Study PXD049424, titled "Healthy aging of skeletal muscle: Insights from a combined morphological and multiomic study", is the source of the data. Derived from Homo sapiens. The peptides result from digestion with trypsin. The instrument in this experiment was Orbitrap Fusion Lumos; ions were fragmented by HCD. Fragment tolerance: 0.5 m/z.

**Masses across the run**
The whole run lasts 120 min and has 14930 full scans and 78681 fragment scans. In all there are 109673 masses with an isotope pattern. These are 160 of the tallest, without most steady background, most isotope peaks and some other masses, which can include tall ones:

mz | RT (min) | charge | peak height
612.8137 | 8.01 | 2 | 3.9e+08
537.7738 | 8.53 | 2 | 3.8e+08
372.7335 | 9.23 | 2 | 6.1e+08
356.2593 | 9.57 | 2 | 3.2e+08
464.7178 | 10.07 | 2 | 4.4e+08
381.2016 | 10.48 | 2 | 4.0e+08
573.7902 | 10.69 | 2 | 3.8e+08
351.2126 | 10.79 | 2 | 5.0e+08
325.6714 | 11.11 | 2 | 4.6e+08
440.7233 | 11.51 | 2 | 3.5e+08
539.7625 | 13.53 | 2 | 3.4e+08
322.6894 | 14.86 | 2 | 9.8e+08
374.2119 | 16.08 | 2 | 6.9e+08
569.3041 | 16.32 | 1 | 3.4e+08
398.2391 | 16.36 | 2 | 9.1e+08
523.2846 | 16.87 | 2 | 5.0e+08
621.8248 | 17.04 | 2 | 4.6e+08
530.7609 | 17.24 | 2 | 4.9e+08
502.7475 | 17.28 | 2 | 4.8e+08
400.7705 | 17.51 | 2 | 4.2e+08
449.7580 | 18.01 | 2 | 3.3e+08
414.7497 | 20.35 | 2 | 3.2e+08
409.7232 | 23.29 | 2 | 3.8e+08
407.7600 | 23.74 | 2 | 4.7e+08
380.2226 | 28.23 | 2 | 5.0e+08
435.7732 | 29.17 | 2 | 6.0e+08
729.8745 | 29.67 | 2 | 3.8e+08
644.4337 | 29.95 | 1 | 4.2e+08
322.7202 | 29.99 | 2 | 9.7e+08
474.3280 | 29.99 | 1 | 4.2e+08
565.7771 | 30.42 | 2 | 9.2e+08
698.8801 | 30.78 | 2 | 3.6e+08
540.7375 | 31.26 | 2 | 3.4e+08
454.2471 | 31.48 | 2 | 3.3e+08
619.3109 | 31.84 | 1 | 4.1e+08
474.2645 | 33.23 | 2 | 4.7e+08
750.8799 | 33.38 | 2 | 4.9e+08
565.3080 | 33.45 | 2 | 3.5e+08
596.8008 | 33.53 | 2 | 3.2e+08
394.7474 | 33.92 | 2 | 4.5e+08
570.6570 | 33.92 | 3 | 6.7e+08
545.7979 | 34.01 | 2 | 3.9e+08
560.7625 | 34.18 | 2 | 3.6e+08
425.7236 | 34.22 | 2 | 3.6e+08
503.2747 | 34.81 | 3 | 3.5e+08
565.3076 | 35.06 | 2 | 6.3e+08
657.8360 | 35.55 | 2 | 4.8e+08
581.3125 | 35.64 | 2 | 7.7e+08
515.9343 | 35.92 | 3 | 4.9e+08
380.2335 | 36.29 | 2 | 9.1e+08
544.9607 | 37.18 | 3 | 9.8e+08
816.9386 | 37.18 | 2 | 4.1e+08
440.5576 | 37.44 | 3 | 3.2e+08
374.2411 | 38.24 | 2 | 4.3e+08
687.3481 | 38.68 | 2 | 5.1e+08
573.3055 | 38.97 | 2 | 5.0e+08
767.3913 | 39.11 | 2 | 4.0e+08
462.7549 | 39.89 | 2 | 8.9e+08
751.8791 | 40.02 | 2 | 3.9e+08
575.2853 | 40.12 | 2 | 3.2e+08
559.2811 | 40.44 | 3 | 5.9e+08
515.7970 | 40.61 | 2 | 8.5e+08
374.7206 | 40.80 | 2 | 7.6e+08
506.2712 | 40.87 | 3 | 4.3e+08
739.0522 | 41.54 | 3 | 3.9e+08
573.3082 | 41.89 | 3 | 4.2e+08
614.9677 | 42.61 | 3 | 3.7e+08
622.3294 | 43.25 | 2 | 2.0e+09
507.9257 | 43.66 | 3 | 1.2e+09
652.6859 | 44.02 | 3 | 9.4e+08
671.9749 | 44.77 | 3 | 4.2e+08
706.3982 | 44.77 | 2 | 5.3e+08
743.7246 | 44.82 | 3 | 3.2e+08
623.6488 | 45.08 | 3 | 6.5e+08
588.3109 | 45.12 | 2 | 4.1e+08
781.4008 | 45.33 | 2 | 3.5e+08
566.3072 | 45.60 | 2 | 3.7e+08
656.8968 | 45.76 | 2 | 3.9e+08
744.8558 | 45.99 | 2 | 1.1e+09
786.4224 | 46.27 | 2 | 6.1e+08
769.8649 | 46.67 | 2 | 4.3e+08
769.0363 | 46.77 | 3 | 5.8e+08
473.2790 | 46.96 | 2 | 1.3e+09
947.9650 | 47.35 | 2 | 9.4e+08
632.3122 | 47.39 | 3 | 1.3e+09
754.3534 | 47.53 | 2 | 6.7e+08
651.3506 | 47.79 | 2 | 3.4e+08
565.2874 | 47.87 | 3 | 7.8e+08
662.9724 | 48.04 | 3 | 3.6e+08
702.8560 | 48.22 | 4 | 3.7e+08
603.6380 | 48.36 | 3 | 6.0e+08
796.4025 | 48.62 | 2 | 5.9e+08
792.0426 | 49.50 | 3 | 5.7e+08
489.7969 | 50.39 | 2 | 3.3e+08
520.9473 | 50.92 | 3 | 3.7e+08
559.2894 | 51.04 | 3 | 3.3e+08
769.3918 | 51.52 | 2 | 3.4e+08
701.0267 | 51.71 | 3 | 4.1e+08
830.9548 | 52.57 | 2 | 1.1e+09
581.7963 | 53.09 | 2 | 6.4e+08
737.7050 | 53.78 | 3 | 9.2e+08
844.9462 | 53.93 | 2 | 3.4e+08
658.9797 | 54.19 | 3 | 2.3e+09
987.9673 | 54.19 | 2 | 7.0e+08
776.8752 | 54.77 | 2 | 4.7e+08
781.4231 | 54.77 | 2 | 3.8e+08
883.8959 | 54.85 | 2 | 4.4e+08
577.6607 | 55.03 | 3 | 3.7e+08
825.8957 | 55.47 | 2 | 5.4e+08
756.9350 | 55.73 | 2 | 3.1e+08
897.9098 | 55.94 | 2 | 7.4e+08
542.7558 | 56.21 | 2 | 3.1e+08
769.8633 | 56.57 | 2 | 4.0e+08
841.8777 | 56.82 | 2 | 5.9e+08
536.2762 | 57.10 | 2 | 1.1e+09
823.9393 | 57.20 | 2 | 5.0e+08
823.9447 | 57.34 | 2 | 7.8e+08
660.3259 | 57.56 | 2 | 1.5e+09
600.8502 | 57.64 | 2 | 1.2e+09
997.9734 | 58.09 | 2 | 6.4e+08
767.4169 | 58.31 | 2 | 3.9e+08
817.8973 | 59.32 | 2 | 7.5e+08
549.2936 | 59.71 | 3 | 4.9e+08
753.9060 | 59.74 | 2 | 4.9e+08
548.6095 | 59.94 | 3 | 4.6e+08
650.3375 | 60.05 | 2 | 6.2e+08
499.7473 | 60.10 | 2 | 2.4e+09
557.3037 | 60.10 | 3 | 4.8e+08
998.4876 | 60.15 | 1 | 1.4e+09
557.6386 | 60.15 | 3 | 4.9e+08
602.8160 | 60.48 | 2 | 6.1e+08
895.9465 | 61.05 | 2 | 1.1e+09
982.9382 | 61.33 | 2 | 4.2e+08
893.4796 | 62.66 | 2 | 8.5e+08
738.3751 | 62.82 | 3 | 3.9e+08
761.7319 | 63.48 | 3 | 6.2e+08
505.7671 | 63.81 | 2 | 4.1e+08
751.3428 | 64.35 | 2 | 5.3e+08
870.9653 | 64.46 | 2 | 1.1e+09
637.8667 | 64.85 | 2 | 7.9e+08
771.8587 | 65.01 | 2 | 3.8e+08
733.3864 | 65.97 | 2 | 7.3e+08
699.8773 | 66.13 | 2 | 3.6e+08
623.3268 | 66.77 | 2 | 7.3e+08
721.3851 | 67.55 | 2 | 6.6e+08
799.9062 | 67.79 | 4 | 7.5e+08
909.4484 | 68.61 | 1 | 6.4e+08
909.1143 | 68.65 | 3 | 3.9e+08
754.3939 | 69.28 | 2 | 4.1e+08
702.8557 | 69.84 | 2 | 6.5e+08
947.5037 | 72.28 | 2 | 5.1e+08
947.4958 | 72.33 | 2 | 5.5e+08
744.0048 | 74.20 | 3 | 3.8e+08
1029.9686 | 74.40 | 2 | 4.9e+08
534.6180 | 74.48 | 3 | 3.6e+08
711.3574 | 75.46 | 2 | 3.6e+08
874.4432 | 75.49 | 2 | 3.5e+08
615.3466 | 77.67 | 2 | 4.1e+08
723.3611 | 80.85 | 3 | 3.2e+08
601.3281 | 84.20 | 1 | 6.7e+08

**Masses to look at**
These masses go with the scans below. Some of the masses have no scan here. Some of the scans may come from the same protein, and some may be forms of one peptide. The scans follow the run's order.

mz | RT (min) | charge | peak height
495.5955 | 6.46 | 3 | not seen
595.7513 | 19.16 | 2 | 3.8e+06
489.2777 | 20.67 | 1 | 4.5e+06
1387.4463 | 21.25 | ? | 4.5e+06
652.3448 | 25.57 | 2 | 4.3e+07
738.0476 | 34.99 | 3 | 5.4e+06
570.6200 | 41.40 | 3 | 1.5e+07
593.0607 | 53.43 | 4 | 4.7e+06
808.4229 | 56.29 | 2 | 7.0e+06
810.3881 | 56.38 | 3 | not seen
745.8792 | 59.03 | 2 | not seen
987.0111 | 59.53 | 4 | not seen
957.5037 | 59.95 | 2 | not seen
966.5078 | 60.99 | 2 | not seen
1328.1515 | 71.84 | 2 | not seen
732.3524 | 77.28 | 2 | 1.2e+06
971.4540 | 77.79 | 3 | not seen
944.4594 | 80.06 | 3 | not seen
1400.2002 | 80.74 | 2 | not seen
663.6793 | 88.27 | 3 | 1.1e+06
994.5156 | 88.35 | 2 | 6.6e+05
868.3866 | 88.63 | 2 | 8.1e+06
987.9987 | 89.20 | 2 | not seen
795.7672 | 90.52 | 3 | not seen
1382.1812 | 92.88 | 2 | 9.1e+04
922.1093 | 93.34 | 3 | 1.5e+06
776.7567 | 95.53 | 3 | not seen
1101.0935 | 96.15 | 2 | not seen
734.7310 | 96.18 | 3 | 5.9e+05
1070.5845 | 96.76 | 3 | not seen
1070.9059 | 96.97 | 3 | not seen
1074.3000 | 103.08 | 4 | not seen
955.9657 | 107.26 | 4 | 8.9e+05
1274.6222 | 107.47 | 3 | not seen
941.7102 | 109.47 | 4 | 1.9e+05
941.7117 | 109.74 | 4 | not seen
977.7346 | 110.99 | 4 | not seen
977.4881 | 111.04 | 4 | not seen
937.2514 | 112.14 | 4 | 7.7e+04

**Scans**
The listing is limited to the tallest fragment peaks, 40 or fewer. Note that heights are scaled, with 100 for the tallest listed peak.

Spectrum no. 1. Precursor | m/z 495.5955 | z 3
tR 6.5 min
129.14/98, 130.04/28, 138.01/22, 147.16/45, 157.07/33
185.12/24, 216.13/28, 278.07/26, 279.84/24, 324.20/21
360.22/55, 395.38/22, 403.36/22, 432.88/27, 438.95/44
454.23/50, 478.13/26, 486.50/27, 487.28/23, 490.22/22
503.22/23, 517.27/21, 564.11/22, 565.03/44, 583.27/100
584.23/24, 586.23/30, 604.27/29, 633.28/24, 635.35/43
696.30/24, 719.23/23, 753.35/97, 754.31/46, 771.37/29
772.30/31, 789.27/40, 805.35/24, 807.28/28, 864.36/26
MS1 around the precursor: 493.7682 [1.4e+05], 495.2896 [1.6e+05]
Ions assigned:
583.27 y5
129.14 y1-H2O
753.35 y7
454.23 y4
754.31 y7 isotope
147.16 y1
789.27 b8
586.23 b6-H2O
604.27 b6
771.37 b8-H2O
584.23 y5 isotope
696.30 y6
503.22 b5
564.11 y11++
395.38 b8++
Rank 1: KETSGTQGIEGHLK
Conf.: 0.99

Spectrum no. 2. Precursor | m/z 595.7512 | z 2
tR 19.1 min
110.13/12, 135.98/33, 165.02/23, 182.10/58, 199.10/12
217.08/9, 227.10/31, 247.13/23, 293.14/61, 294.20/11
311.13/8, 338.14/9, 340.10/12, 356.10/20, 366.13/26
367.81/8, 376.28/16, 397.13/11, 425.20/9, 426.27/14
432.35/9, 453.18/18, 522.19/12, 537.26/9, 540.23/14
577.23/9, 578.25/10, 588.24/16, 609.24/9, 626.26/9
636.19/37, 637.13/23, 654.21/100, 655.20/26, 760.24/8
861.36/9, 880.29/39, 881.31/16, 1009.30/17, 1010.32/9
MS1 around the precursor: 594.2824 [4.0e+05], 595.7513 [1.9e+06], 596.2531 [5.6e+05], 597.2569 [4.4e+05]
Ions assigned:
654.21 b6
182.10 y1
880.29 b8
636.19 b6-H2O
135.98 imm. Y
366.13 b3
655.20 b6 isotope
165.02 y1-NH3
453.18 b4
1009.30 b9
376.28 b7++
881.31 b8 isotope
540.23 b5
110.13 imm. H
522.19 b5-H2O
537.26 y4
1010.32 b9 isotope
338.14 a3
425.20 a4
626.26 a6
311.13 y2
Rank 1: DLHSSNPEEY
Conf.: 0.99

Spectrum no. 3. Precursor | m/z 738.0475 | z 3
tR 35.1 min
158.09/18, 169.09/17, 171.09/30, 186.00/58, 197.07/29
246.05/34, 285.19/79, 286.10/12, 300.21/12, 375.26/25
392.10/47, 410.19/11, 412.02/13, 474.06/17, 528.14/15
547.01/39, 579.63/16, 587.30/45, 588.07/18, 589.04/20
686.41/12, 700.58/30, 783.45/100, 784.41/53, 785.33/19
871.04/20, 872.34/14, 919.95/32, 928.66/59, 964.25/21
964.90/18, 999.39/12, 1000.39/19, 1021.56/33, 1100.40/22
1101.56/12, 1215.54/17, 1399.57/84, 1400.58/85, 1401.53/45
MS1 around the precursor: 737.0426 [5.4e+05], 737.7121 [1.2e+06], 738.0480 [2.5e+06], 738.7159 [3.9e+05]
Ions assigned:
783.45 y7
1400.58 y13 isotope
1399.57 y13
285.19 b3
784.41 y7 isotope
392.10 y7++
587.30 y5
547.01 b12-H2O++
246.05 y2
171.09 b2
700.58 y13++
375.26 y3
1100.40 y10
871.04 y17++
158.09 y1-NH3
1215.54 y11
474.06 y4
999.39 y9
1101.56 y10 isotope
686.41 y6
Rank 1: AVNANGVGKPSDTSEPVLVEAR as its M+2 isotope
Conf.: 0.90

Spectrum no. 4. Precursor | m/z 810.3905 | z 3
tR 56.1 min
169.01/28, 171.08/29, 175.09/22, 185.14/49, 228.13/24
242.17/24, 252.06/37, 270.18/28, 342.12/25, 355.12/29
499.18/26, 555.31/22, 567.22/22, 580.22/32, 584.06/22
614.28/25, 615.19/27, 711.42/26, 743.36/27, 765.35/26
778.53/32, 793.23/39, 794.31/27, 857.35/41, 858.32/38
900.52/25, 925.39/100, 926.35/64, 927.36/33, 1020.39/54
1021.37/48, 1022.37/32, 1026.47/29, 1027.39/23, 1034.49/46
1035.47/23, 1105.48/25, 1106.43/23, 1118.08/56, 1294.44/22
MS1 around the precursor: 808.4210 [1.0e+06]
Ions assigned:
925.39 y8
926.35 y8 isotope
1020.39 b8
857.35 b7
580.22 b5
1026.47 y9
743.36 b6 or b13-H2O++
1027.39 y9 isotope
175.09 y3++
Rank 1: HDIVDYNYPATLTPSYQTAMK as its M+1 isotope
Conf.: 0.90

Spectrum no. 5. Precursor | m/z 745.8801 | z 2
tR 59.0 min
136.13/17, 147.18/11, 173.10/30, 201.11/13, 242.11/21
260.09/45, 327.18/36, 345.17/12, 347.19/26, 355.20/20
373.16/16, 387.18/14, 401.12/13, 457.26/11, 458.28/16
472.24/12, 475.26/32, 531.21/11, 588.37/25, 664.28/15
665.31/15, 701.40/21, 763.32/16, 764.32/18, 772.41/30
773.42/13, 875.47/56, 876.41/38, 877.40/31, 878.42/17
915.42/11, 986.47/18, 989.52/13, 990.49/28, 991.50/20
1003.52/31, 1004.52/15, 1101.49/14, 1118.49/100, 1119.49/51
Ions assigned:
1118.49 y10
875.47 y8
1119.49 y10 isotope
260.09 b3 or y2
876.41 y8 isotope
475.26 y4
1003.52 y9
173.10 b2
772.41 y7
347.19 y3
588.37 y5
701.40 y6
242.11 y2-H2O or b3-H2O
355.20 b4-H2O
986.47 y9-NH3
458.28 y4-NH3
373.16 b4
1004.52 y9 isotope
387.18 y7++
1101.49 y10-NH3
773.42 y7 isotope
345.17 a4
457.26 y4-H2O
147.18 y1
Rank 1: GDSIDQCALIQSIK
Conf.: 0.98

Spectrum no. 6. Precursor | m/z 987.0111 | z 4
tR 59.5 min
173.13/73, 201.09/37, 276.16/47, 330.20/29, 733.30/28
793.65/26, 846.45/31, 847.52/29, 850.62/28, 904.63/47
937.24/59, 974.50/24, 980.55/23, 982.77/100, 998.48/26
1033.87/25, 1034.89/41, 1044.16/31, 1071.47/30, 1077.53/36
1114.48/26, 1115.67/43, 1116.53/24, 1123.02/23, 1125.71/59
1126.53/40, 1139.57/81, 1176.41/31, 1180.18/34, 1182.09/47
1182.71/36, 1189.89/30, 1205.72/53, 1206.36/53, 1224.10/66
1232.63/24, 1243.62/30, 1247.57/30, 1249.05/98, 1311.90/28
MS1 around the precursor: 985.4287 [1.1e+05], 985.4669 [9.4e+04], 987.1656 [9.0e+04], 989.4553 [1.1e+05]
Ions assigned: -
Rank 1: no peptide assigned

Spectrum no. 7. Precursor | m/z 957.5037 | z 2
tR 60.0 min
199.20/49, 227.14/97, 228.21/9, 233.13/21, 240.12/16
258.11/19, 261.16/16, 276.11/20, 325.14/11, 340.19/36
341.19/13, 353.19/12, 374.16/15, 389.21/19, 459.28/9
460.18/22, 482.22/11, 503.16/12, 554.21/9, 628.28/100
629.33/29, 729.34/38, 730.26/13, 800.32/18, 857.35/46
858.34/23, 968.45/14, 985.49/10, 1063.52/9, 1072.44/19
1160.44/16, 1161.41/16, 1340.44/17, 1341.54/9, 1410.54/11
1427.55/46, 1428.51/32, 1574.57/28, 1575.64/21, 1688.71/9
Ions assigned:
628.28 y6
227.14 b2
199.20 a2
857.35 y9
1427.55 y15
729.34 y7
340.19 b3
1428.51 y15 isotope
629.33 y6 isotope
1574.57 y16
858.34 y9 isotope
460.18 y4
1575.64 y16 isotope
276.11 y2
1072.44 y11
389.21 y3
258.11 y2-H2O
800.32 y8
1340.44 y14
968.45 y10-NH3
730.26 y7 isotope
1410.54 y15-NH3
985.49 y10
459.28 a4
1341.54 y14 isotope
Rank 1: LLLFSD[Dehydrated]GNSQGATPAAIEK
Conf.: 0.75
Also possible: LLLFS[Dehydrated]DGNSQGATPAAIEK, probability 0.10
The doubt is over which residue is modified.

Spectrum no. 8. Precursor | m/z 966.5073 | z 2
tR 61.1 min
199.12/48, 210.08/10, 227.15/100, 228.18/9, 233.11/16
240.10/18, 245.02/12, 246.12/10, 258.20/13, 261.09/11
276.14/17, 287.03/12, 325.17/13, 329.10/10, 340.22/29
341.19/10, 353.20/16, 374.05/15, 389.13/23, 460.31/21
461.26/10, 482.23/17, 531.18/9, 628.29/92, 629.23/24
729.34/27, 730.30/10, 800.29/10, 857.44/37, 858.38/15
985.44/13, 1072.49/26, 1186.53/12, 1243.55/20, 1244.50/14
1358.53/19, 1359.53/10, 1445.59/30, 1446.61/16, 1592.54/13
Ions assigned:
227.15 b2
628.29 y6
199.12 a2
857.44 y9
1445.59 y15
340.22 b3
729.34 y7
1072.49 y11
629.23 y6 isotope
389.13 y3
460.31 y4
1243.55 y13
1358.53 y14
276.14 y2
1446.61 y15 isotope
858.38 y9 isotope
1244.50 y13 isotope
985.44 y10
1592.54 y16
1186.53 y12
210.08 b2-NH3
800.29 y8
1359.53 y14 isotope
730.30 y7 isotope
531.18 y5
Rank 1: LLLFSDGNSQGATPAAIEK
Conf.: 0.99

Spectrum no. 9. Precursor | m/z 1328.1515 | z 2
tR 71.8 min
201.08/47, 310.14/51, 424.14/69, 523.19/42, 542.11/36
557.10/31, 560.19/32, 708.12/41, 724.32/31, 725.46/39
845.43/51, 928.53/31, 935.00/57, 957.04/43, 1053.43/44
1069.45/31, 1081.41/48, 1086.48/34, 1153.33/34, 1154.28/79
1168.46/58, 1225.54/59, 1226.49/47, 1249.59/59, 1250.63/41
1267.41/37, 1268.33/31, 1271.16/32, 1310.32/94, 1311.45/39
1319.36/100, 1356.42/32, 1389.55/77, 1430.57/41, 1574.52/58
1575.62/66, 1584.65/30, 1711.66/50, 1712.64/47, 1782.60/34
Ions assigned:
1319.36 parent-H2O++
424.14 y3
1575.62 y14 isotope
1225.54 y11
1168.46 b11
1574.52 y14
310.14 y2
845.43 b16++ or a8
1711.66 y15
1081.41 b10
201.08 b2
1226.49 y11 isotope
1712.64 y15 isotope
1053.43 y9
523.19 y4
1430.57 b13
725.46 y6
1267.41 b12
542.11 b5-H2O
1782.60 y16
560.19 b5
1268.33 b12 isotope
1584.65 b15-H2O
Rank 1: SLEDDISLAHSVYATSLQSDVNYK
Conf.: 0.90

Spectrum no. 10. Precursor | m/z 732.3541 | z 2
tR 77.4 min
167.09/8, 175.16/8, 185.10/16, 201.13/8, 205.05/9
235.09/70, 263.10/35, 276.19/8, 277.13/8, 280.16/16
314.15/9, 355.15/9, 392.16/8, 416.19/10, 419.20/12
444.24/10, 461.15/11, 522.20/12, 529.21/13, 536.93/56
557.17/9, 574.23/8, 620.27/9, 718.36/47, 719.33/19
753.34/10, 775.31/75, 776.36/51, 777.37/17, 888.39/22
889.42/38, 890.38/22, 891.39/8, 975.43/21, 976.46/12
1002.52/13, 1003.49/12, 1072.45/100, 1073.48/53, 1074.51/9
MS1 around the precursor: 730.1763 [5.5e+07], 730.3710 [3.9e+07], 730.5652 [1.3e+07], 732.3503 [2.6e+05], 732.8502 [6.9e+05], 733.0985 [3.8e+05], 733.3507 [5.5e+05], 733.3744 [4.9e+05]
Ions assigned:
1072.45 y10
775.31 y7
235.09 a2
536.93 y10++
1073.48 y10 isotope
718.36 y6
263.10 b2
888.39 y8
975.43 y9
719.33 y6 isotope
522.20 y4
976.46 y9 isotope
419.20 y3
461.15 a4
392.16 b3
175.16 y1
Rank 1: DFEPSLGPVCPFR
Conf.: 0.99

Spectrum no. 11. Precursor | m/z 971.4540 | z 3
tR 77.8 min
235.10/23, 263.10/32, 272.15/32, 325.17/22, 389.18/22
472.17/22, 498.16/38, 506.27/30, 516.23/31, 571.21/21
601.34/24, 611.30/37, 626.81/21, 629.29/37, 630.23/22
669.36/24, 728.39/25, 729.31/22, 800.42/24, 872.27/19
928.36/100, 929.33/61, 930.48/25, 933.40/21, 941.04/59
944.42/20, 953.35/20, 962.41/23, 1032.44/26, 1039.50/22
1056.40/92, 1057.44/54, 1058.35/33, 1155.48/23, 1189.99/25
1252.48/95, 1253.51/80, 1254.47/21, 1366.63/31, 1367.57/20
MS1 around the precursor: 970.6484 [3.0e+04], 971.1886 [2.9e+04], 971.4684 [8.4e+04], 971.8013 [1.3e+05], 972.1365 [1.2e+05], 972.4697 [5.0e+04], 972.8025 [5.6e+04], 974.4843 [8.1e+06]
Ions assigned:
928.36 y8
1252.48 y11
1056.40 y9
1253.51 y11 isotope
929.33 y8 isotope
941.04 y17++
1057.44 y9 isotope
272.15 y2
1366.63 y12
506.27 y4
1032.44 b9
669.36 y5
800.42 y6
1155.48 y10
1039.50 y9-NH3
472.17 b4
626.81 y11++
571.21 b5
933.40 a8
944.42 b8-NH3
1367.57 y12 isotope
Rank 1: LTEQVFNEAPGISC[Carbamidomethyl]NPVQGAMYSFPR
Conf.: 0.90

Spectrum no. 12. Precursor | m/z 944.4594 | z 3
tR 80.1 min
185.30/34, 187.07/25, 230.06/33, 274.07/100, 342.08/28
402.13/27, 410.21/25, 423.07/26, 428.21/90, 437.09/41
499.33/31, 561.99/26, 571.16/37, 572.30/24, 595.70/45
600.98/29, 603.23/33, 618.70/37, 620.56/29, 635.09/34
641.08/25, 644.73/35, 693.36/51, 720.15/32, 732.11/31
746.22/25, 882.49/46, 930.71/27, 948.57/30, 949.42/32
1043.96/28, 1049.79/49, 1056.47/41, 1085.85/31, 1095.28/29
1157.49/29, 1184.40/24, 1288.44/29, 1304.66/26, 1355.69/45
Ions assigned: -
Rank 1: unassigned

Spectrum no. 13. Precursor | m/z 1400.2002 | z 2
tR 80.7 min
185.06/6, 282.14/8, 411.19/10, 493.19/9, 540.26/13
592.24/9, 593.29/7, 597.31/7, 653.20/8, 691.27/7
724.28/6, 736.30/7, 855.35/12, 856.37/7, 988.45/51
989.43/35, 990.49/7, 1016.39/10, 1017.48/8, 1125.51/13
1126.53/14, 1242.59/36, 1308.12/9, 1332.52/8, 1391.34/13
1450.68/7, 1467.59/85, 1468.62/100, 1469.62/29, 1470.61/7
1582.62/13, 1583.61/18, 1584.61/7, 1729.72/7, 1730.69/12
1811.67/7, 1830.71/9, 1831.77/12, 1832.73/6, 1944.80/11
Ions assigned:
1467.59 y15
988.45 y10
1242.59 y24++
989.43 y10 isotope
1391.34 parent-NH3++
1125.51 y11
1582.62 y16
855.35 b8
493.19 y5
592.24 y6
1308.12 y25++
1830.71 y18
1729.72 y17
691.27 y7
1450.68 y15-NH3
597.31 b6
185.06 b2
Rank 1: ALMPALEELTFDPSSAHPSLVVSSSGR as its M+1 isotope
Conf.: 0.99

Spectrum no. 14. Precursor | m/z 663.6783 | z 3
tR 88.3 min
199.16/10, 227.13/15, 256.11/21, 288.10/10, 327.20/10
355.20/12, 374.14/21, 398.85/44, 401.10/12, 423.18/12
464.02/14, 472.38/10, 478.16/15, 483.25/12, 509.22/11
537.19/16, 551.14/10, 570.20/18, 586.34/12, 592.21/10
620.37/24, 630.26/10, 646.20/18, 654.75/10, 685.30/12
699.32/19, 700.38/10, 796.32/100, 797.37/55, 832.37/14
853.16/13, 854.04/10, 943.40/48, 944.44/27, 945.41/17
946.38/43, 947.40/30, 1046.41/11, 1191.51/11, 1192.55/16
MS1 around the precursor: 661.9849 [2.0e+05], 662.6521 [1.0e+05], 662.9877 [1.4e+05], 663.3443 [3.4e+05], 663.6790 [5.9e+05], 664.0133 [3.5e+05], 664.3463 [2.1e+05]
Ions assigned:
796.32 y6
797.37 y6 isotope
943.40 y7
398.85 y6++
946.38 b9
947.40 b9 isotope
944.44 y7 isotope
256.11 b3
699.32 y5
570.20 y4
1192.55 b11
483.25 b5
423.18 y3
355.20 b4
472.38 y7++
630.26 b6
327.20 a4
700.38 y5 isotope
Rank 1: VGVVQFSNDVFPEFYLK as its M+1 isotope
Conf.: 0.85
Also possible: VGVVQFSN[Deamidated]DVFPEFYLK, probability 0.05
Deamidation and a 13C precursor both add about 1 Da.

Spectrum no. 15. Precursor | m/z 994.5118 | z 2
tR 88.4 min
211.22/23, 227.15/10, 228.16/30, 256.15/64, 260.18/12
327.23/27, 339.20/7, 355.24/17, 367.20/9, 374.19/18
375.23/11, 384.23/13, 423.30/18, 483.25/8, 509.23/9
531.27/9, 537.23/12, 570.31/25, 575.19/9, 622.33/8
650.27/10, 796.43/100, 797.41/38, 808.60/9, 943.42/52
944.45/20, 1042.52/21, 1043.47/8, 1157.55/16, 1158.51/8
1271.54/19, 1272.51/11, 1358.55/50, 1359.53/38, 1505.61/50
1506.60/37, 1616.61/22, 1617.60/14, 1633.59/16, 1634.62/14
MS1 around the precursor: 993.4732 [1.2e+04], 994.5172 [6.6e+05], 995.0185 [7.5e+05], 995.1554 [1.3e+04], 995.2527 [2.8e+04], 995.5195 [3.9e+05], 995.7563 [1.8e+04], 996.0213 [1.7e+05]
Ions assigned:
796.43 y6
256.15 b3
943.42 y7
1505.61 y12
1358.55 y11
797.41 y6 isotope
1359.53 y11 isotope
1506.60 y12 isotope
228.16 a3
327.23 a4
570.31 y4
1042.52 y8
944.45 y7 isotope
1271.54 y10
423.30 y3
355.24 b4
1157.55 y9
260.18 y2
1272.51 y10 isotope
808.60 y13-H2O++
1043.47 y8 isotope
1158.51 y9 isotope
483.25 b5
Rank 1: VGVVQFSNDVFPEFYLK
Conf.: 0.99

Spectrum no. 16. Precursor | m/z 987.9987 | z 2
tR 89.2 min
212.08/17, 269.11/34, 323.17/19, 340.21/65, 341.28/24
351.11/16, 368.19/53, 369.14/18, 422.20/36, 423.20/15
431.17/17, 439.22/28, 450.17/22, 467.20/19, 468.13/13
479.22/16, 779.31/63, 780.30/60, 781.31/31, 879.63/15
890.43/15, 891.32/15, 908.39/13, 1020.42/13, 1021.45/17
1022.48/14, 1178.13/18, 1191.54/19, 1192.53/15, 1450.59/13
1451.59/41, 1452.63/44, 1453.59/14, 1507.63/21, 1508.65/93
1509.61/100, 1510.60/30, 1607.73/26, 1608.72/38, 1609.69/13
Ions assigned:
1509.61 y14 isotope
1508.65 y14
340.21 a4
779.31 y7
368.19 b4
1452.63 y13 isotope
1451.59 y13
1608.72 b16-H2O
269.11 b3
439.22 a5
1607.73 y15
450.17 b5-NH3
1191.54 y11
467.20 b5
369.14 b4 isotope
1021.45 y9
351.11 b4-NH3
890.43 y8-H2O
1192.53 y11 isotope
1022.48 y9 isotope
908.39 y8
Rank 1: GPNVVGPYGLLQ[Deamidated]PFADAMK
Conf.: 0.70

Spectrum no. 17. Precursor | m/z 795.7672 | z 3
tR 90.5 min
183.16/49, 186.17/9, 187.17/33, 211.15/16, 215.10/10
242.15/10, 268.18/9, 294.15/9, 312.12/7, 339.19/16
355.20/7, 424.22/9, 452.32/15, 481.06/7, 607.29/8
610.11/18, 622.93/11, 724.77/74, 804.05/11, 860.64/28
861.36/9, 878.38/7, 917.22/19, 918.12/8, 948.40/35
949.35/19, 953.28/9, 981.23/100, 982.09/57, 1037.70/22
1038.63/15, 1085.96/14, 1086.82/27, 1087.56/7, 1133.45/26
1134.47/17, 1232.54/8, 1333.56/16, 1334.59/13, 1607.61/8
Ions assigned:
981.23 y18++
724.77 y20+++
183.16 y3++
948.40 y8
187.17 a2
860.64 y15++
1133.45 y10
1037.70 y19++ or b20-H2O++
917.22 y16++
949.35 y8 isotope
1134.47 y10 isotope
1333.56 y12
1085.96 y20++
1334.59 y12 isotope
804.05 y14++
215.10 b2
294.15 y2
607.29 y5
1232.54 y11
312.12 b3
Rank 1: DVPIGAIIC[Carbamidomethyl]ITVGKPEDIEAFK
Conf.: 0.99

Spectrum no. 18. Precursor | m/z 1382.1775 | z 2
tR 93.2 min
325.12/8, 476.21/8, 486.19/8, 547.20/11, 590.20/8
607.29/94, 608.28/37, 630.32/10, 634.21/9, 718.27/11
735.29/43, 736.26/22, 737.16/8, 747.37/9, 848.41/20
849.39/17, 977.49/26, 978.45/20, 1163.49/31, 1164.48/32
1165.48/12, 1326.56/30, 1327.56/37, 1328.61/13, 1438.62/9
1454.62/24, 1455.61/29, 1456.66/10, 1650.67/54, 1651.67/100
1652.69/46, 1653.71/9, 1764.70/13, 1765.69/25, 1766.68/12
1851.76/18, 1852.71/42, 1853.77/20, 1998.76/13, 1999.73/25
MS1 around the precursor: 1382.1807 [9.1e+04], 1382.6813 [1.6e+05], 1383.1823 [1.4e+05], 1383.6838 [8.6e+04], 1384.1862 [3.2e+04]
Ions assigned:
607.29 y5
1650.67 y13
735.29 y6
608.28 y5 isotope
1163.49 y9
1326.56 y10
977.49 y8
1454.62 y11
736.26 y6 isotope
848.41 y7
978.45 y8 isotope
1851.76 y15
1998.76 y16
1764.70 y14
547.20 b6-H2O
718.27 y6-NH3
747.37 b8-H2O
634.21 b7-H2O
590.20 y5-NH3
Rank 1: ASYSGVSLFSNPVQYWEIQPSTFR
Conf.: 0.90

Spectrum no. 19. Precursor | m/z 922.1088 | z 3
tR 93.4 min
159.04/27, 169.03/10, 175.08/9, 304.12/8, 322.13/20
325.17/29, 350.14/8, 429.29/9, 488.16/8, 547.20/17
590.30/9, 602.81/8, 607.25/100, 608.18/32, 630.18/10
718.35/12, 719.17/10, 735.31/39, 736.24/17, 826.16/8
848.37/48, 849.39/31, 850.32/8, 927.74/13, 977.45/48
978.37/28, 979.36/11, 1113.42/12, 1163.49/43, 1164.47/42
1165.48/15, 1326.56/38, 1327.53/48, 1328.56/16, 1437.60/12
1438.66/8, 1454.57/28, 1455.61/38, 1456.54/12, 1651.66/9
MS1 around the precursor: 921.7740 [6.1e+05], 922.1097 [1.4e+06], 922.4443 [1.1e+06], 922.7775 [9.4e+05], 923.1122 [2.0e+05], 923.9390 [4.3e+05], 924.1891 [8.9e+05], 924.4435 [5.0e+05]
Relative to scan 18, the neutral mass is about 0.96 Da heavier. Recurring here: that scan's y5, y6, y7, y8, y9 and y10.
Ions assigned:
607.25 y5
848.37 y7
977.45 y8
1163.49 y9
735.31 y6
1326.56 y10
1455.61 y11
608.18 y5 isotope
849.39 y7 isotope
978.37 y8 isotope
322.13 y2
547.20 b6-H2O
736.24 y6 isotope
1113.42 b11
1456.54 y11 isotope
718.35 y6-NH3
1437.60 y11-H2O
590.30 y5-NH3
1651.66 y13
175.08 y1
826.16 y13++
Rank 1: ASYSGVSLFSNPVQ[Deamidated]YWEIQPSTFR
Conf.: 0.50
Also possible: ASYSGVSLFSN[Deamidated]PVQYWEIQPSTFR, probability 0.15; ASYSGVSLFSNPVQYWEIQ[Deamidated]PSTFR, probability 0.05; ASYSGVSLFSNPVQYWEIQPSTFR as its M+1 isotope, probability 0.05

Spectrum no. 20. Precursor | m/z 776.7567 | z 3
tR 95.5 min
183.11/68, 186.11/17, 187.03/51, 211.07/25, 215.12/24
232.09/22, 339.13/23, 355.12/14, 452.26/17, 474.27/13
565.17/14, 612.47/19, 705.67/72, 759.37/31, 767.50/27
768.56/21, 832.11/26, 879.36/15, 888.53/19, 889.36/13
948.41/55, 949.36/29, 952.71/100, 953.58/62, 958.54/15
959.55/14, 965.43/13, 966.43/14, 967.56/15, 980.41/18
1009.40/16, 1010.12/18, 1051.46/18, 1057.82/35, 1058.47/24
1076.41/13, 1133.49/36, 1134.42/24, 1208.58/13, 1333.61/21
Against scan 17, this peptide measures about 57.03 Da lighter. The peaks in common include scan 17's b2, y3++, y8, y10 and y12. Moved by the same mass, divided by the ion's charge: that scan's y15++ to 832.11, y16++ to 888.53, y18++ to 952.71, y20++ to 1057.82, y20+++ to 705.67.
Ions assigned:
952.71 y18++
705.67 y20+++
183.11 y3++
948.41 y8
187.03 a2
1133.49 y10
1057.82 y20++
949.36 y8 isotope
832.11 y15++
1134.42 y10 isotope
1058.47 y9-H2O
215.12 b2
1333.61 y12
888.53 y16++
967.56 a10
1076.41 y9
Rank 1: DVPIGAIICITVGKPEDIEAFK
Conf.: 0.90

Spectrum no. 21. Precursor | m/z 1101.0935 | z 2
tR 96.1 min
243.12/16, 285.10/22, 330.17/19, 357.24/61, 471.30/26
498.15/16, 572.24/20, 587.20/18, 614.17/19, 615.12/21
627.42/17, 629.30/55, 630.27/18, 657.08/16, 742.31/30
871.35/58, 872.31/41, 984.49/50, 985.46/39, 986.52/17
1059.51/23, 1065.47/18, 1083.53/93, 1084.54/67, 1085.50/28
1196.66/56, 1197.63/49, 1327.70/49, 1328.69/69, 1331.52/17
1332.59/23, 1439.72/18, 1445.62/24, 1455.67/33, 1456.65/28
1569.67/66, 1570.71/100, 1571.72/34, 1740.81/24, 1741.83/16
Ions assigned:
1083.53 y10
1084.54 y10 isotope
1569.67 y14
357.24 y3
871.35 y8
1196.66 y11
629.30 y6
984.49 y9
1327.70 y12
1197.63 y11 isotope
872.31 y8 isotope
985.46 y9 isotope
1455.67 y13
742.31 y7
1456.65 y13 isotope
471.30 y4
615.12 b6-NH3
572.24 y5
614.17 b6-H2O
330.17 b3-H2O
1065.47 y10-H2O
630.27 y6 isotope
243.12 y2-NH3
Rank 1: VTFNGLNQMIVIELGTNPLK
Conf.: 0.90

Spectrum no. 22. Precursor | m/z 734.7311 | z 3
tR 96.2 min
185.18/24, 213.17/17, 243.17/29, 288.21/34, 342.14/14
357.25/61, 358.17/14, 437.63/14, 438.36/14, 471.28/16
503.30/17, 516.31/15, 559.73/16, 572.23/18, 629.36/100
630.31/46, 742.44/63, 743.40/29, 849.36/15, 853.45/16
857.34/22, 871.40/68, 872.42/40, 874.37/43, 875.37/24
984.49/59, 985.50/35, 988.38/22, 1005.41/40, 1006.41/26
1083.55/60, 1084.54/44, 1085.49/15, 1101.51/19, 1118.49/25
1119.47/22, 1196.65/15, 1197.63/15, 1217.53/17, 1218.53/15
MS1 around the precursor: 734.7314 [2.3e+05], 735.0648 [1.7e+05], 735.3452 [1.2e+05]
Against scan 21, the neutral mass is about 1.00 Da heavier. Shared peaks include scan 21's y4, y5, y6, y7, y8, y9, y10 and y11.
Ions assigned:
629.36 y6
871.40 y8
742.44 y7
357.25 y3
1083.55 y10
984.49 y9
630.31 y6 isotope
1084.54 y10 isotope
872.42 y8 isotope
985.50 y9 isotope
243.17 y2-NH3
743.40 y7 isotope
857.34 b8-H2O or b16-H2O++
988.38 b9-H2O
1101.51 b10-H2O
572.23 y5
471.28 y4
853.45 y8-H2O
1196.65 y11
438.36 b8++
358.17 y3 isotope
Rank 1: VTFN[Deamidated]GLNQMIVIELGTNPLK
Conf.: 0.55
Also possible: VTFNGLNQMIVIELGTNPLK as its M+1 isotope, probability 0.20; VTFNGLN[Deamidated]QMIVIELGTNPLK, probability 0.10; VTFNGLNQ[Deamidated]MIVIELGTNPLK, probability 0.10

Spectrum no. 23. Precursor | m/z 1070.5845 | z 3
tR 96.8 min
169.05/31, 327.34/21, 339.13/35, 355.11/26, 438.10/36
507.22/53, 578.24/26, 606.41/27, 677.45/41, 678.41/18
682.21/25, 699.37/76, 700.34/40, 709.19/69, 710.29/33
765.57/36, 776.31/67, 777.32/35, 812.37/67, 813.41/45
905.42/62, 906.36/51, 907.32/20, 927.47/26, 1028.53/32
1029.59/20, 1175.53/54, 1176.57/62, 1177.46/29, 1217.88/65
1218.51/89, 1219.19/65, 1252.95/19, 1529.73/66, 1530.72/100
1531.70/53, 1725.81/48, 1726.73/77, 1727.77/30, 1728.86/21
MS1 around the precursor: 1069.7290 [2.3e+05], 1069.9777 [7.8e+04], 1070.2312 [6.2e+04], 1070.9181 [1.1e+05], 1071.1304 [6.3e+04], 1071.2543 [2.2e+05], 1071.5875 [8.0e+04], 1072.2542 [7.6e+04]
Ions assigned:
699.37 y6
776.31 b9
812.37 y7
1529.73 y14
1217.88 y24++
1175.53 y10
507.22 b6
1725.81 y16
813.41 y7 isotope
677.45 b8
700.34 y6 isotope
765.57 y14++
777.32 b9 isotope
339.13 b4
1028.53 y9
578.24 b7
927.47 y8
682.21 y6-NH3
1029.59 y9 isotope
678.41 b8 isotope
Rank 1: VAPAPAAVVPPTGPGMAPVPTGVFTDIPISNIR
Conf.: 0.90

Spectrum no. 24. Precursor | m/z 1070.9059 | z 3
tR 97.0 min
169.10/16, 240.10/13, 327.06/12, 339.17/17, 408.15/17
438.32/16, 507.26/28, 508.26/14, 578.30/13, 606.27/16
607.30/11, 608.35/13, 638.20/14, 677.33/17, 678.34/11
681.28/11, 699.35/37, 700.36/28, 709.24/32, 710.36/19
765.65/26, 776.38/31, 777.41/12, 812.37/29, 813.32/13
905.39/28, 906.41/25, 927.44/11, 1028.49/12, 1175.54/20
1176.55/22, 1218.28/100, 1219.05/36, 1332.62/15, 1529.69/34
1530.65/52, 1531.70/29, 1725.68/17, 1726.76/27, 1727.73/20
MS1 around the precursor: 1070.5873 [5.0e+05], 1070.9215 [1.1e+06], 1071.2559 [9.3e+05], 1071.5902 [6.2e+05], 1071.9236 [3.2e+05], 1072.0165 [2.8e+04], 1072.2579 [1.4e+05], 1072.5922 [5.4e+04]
Ions assigned: -
Rank 1: no peptide assigned

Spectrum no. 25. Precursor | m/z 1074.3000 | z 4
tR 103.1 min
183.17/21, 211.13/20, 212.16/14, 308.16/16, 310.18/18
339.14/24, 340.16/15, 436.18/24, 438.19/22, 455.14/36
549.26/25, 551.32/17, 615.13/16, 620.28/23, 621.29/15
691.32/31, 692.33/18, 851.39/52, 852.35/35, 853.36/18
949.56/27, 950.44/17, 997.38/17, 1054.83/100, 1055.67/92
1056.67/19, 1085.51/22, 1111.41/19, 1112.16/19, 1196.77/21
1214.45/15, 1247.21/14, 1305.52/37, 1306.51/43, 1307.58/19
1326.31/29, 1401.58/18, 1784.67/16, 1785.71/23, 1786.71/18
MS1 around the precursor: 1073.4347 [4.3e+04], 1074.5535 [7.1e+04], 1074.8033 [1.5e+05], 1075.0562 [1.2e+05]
Ions assigned:
1054.83 y17++
851.39 b8
1305.52 b12
852.35 b8 isotope
691.32 b7
949.56 y15++
549.26 b5
436.18 b4
620.28 b6
438.19 y3
1085.51 y8
310.18 y2
551.32 y4
1784.67 y14
308.16 b3
1214.45 y9
Rank 1: GHLQIAAC[Carbamidomethyl]PNQDPLQGTTGLIPLLGIDVWEHAYYLQYK as its M+1 isotope
Conf.: 0.45

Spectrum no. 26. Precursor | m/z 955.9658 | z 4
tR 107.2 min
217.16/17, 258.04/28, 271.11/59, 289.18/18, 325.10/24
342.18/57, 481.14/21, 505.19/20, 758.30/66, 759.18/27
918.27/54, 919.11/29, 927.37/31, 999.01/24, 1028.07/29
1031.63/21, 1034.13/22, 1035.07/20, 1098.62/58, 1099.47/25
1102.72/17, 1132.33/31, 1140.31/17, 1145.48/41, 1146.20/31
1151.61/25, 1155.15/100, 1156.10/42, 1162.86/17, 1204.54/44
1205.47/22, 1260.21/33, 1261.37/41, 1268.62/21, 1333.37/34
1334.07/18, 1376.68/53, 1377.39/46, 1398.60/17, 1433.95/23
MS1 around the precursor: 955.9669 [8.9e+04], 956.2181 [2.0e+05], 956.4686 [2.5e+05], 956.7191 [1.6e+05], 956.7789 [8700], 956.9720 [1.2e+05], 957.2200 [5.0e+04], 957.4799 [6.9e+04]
Ions assigned:
1155.15 y21++
758.30 y8
271.11 b3
1098.62 y20++
918.27 y9
1376.68 y25++
1204.54 y22++
1261.37 y12
1333.37 y24++
1132.33 y11
927.37 y17++
919.11 y9 isotope
1028.07 y28+++
759.18 y8 isotope
999.01 y27+++
1034.13 y19++
1268.62 y23++
1031.63 y10
481.14 b5-NH3
505.19 y5
289.18 y3
1398.60 y13
Rank 1: VGNVQELSELSEQVLETLHDAMHETLC[Carbamidomethyl]PGVTDAAK
Conf.: 0.99

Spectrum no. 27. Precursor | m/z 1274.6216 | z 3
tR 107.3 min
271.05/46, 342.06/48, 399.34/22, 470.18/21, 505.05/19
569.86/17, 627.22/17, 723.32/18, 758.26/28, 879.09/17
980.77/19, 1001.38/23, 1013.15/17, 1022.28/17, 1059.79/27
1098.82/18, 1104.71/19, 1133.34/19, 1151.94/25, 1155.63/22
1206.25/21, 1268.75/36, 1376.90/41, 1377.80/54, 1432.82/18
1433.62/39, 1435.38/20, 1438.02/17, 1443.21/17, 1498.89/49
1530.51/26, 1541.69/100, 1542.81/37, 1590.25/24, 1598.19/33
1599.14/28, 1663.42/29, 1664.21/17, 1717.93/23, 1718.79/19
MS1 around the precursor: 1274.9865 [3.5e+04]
Ions assigned: -
Rank 1: unassigned

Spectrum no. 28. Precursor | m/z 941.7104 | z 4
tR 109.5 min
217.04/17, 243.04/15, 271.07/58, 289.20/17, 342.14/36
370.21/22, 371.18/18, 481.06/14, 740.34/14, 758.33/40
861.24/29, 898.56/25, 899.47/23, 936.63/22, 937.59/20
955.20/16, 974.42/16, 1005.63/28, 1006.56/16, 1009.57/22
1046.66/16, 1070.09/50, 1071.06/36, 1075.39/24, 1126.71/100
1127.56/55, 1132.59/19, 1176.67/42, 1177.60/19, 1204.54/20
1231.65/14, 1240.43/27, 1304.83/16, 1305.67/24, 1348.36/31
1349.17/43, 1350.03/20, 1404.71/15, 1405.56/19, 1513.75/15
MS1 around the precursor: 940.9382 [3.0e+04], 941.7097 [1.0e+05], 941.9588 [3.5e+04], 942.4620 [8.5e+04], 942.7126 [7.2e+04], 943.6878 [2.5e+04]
Against scan 26, the neutral mass is about 57.02 Da lighter. Shared peaks include that scan's b3, y3 and y8. Moved by the same mass, divided by the ion's charge: that scan's y9 to 861.24, y10 to 974.42, y11 to 1075.39, y12 to 1204.54, y17++ to 898.56.
Ions assigned:
1126.71 y21++
271.07 b3
1070.09 y20++
758.33 y8
342.14 a4
1348.36 y25++
861.24 y9
1005.63 y19++
1240.43 y23++
898.56 y17++
1075.39 y11
370.21 b4
1204.54 y12
289.20 y3
955.20 y18++
1046.66 y29+++
974.42 y10
1304.83 y24++
1404.71 y26++
243.04 a3
740.34 b7
Rank 1: VGNVQELSELSEQVLETLHDAMHETLCPGVTDAAK
Conf.: 0.99

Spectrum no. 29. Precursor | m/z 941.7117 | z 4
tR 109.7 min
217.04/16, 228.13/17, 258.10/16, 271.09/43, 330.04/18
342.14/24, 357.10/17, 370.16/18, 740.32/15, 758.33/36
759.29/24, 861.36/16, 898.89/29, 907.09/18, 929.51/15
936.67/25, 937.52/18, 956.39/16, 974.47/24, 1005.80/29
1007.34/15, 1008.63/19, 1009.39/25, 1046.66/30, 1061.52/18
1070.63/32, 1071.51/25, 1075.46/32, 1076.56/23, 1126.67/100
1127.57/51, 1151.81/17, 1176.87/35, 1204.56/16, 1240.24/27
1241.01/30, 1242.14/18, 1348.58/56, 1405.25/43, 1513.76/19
The same precursor as scan 28 and at about the same time. Shared peaks include that scan's y11, y12, y17++, y19++, y21++, y23++, y25++ and y29+++.
Ions assigned:
1126.67 y21++
1348.58 y25++
271.09 b3
758.33 y8
1075.46 y11
1046.66 y29+++
1005.80 y19++
898.89 y17++
1240.24 y23++
342.14 a4
974.47 y10
1076.56 y11 isotope
370.16 b4
861.36 y9
956.39 b9
1204.56 y12
740.32 b7
Rank 1: VGNVQELSELSEQVLETLHDAMHETLCPGVTDAAK
Conf.: 0.90

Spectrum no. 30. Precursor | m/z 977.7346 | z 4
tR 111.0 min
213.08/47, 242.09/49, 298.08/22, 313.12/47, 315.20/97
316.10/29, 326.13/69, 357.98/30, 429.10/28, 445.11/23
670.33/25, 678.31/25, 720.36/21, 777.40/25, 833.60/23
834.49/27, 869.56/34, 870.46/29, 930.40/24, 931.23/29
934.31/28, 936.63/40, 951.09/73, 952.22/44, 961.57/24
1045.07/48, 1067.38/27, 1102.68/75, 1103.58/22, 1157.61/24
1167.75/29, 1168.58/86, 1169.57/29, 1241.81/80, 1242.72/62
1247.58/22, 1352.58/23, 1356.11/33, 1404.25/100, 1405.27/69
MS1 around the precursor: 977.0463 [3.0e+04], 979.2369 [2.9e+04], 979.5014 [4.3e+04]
Ions assigned:
1404.25 y25++
315.20 y3
1241.81 y22++
1102.68 y20++
951.09 y17++
242.09 b2
1045.07 y19++
313.12 b3
936.63 y25+++
869.56 y16++
1356.11 y24++
1067.38 y10
777.40 y14++
670.33 b6
930.40 y9
298.08 y3-NH3
Rank 1: LQAIEDLVSMPDIFMDTSYAIAMHFHLSTSQVPAK as its M+1 isotope
Conf.: 0.90

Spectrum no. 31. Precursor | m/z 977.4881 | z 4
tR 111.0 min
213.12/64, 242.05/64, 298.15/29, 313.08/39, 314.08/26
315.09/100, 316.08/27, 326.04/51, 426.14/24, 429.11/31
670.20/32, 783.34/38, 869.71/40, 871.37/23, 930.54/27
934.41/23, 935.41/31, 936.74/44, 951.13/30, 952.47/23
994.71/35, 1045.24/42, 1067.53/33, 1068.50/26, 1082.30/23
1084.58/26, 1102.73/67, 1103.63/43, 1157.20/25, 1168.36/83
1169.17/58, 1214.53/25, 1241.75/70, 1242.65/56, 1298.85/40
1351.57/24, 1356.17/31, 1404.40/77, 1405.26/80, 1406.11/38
Ions assigned:
315.09 y3
1168.36 y21++ or b21-H2O++
1404.40 y25++
1241.75 y22++
1102.73 y20++
242.05 b2
936.74 y25+++
1045.24 y19++
313.08 b3
783.34 b7
994.71 y18++
1067.53 y10
670.20 b6
951.13 y17++
298.15 y3-NH3
930.54 y9
1068.50 y10 isotope
1214.53 y11
426.14 b4
1351.57 y12
952.47 b9-NH3
Rank 1: LQAIEDLVSMPDIFMDTSYAIAMHFHLSTSQVPAK
Conf.: 0.99

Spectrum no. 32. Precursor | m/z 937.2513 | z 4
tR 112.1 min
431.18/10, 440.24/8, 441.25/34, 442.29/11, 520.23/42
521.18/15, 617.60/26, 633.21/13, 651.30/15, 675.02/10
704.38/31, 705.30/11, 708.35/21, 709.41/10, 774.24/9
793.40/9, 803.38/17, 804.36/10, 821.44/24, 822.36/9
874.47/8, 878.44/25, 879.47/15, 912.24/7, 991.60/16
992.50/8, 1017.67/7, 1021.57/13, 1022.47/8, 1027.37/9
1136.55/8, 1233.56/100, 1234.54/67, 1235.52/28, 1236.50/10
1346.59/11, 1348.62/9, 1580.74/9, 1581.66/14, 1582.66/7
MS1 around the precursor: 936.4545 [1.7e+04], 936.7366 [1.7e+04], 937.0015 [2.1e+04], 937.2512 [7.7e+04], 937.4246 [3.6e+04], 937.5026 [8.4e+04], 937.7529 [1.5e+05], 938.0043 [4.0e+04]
Ions assigned:
1233.56 y11
1234.54 y11 isotope
520.23 y4
441.25 b5
704.38 y6
617.60 b14++ or y11++
878.44 b10
821.44 b9
708.35 b8
803.38 y7
991.60 b11
879.47 b10 isotope
651.30 b7
1021.57 y9
633.21 y5
442.29 b5 isotope
1346.59 y12
705.30 y6 isotope
675.02 b15++
709.41 b8 isotope
804.36 y7 isotope
822.36 b9 isotope
1348.62 b15
793.40 a9
1580.74 y14
1027.37 y18++
1022.47 y9 isotope
874.47 y8
440.24 b10++
1136.55 y10
992.50 b11 isotope
1017.67 b21-H2O++
912.24 b19++
Rank 1: RGGAVPIGIGIGNADITEMQTISFIPDFAVAIPTFR as its M+1 isotope
Conf.: 0.85

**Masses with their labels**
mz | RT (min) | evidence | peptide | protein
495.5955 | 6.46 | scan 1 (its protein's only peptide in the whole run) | KETSGTQGIEGHLK | NDUFV3 (rests on one peptide)
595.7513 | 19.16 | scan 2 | DLHSSNPEEY | MYBPC1
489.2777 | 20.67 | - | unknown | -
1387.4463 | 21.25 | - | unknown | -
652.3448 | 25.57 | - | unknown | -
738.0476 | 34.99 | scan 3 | AVNANGVGKPSDTSEPVLVEAR as its M+2 isotope | MYOM2
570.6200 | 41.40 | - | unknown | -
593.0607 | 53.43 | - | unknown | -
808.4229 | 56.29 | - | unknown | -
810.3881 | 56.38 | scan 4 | HDIVDYNYPATLTPSYQTAMK as its M+1 isotope | NRAP
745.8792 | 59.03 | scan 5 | GDSIDQCALIQSIK | COL6A3
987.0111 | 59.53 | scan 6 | unknown | -
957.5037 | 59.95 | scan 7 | LLLFSD[Dehydrated]GNSQGATPAAIEK (site uncertain) | COL6A1
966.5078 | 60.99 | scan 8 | LLLFSDGNSQGATPAAIEK | COL6A1
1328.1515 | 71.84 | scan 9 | SLEDDISLAHSVYATSLQSDVNYK | NRAP
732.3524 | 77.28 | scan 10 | DFEPSLGPVCPFR | DCN
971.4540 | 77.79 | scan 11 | LTEQVFNEAPGISC[Carbamidomethyl]NPVQGAMYSFPR | GPT
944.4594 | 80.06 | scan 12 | unknown | -
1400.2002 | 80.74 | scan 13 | ALMPALEELTFDPSSAHPSLVVSSSGR as its M+1 isotope | TRIM72
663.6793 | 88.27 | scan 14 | VGVVQFSNDVFPEFYLK as its M+1 isotope | COL6A3
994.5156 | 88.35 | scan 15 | VGVVQFSNDVFPEFYLK | COL6A3
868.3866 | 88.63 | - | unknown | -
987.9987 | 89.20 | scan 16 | GPNVVGPYGLLQ[Deamidated]PFADAMK (uncertain) | MT-ND1, if the peptide is right
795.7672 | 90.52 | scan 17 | DVPIGAIIC[Carbamidomethyl]ITVGKPEDIEAFK | DLAT
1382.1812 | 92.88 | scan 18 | ASYSGVSLFSNPVQYWEIQPSTFR | DCN
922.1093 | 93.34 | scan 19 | ASYSGVSLFSNPVQ[Deamidated]YWEIQPSTFR (uncertain) | DCN, if the peptide is right
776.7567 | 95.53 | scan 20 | DVPIGAIICITVGKPEDIEAFK | DLAT
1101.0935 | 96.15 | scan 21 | VTFNGLNQMIVIELGTNPLK | DCN
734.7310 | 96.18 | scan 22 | VTFN[Deamidated]GLNQMIVIELGTNPLK (modification uncertain) | DCN
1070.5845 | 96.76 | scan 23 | VAPAPAAVVPPTGPGMAPVPTGVFTDIPISNIR | DLAT
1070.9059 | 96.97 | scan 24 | unknown | -
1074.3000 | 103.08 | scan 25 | GHLQIAAC[Carbamidomethyl]PNQDPLQGTTGLIPLLGIDVWEHAYYLQYK as its M+1 isotope (only a guess) | SOD2, if the peptide is right
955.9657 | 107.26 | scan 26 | VGNVQELSELSEQVLETLHDAMHETLC[Carbamidomethyl]PGVTDAAK | COL6A3
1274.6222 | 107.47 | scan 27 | unknown | -
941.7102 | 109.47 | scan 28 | VGNVQELSELSEQVLETLHDAMHETLCPGVTDAAK | COL6A3
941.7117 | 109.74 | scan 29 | VGNVQELSELSEQVLETLHDAMHETLCPGVTDAAK | COL6A3
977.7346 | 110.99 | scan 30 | LQAIEDLVSMPDIFMDTSYAIAMHFHLSTSQVPAK as its M+1 isotope | CRAT
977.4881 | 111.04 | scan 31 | LQAIEDLVSMPDIFMDTSYAIAMHFHLSTSQVPAK | CRAT
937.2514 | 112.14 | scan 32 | RGGAVPIGIGIGNADITEMQTISFIPDFAVAIPTFR as its M+1 isotope | COL6A3

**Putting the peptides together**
- Scans 4 and 9: 2 peptides of Nebulin-related-anchoring protein (NRAP, Q86VF7). These scans cover residues 450-470 and 1081-1104 of its 1730 residues.
- Scans 5, 14, 15, 26, 28, 29 and 32: 4 peptides of Collagen alpha-3(VI) chain (COL6A3, P12111). These scans cover residues 1157-1192, 1475-1491, 1799-1833 and 2371-2384 of its 3177 residues.
- Scans 10, 18, 21 and 22: 3 peptides of Decorin (DCN, P07585). These scans cover residues 45-57, 168-187 and 322-345 of its 359 residues. Scan 19 may belong here too.
- Scans 17, 20 and 23: 2 peptides of Dihydrolipoyllysine-residue acetyltransferase component of pyruvate dehydrogenase complex, mitochondrial (DLAT, P10515). These scans cover residues 156-177 and 397-429 of its 647 residues.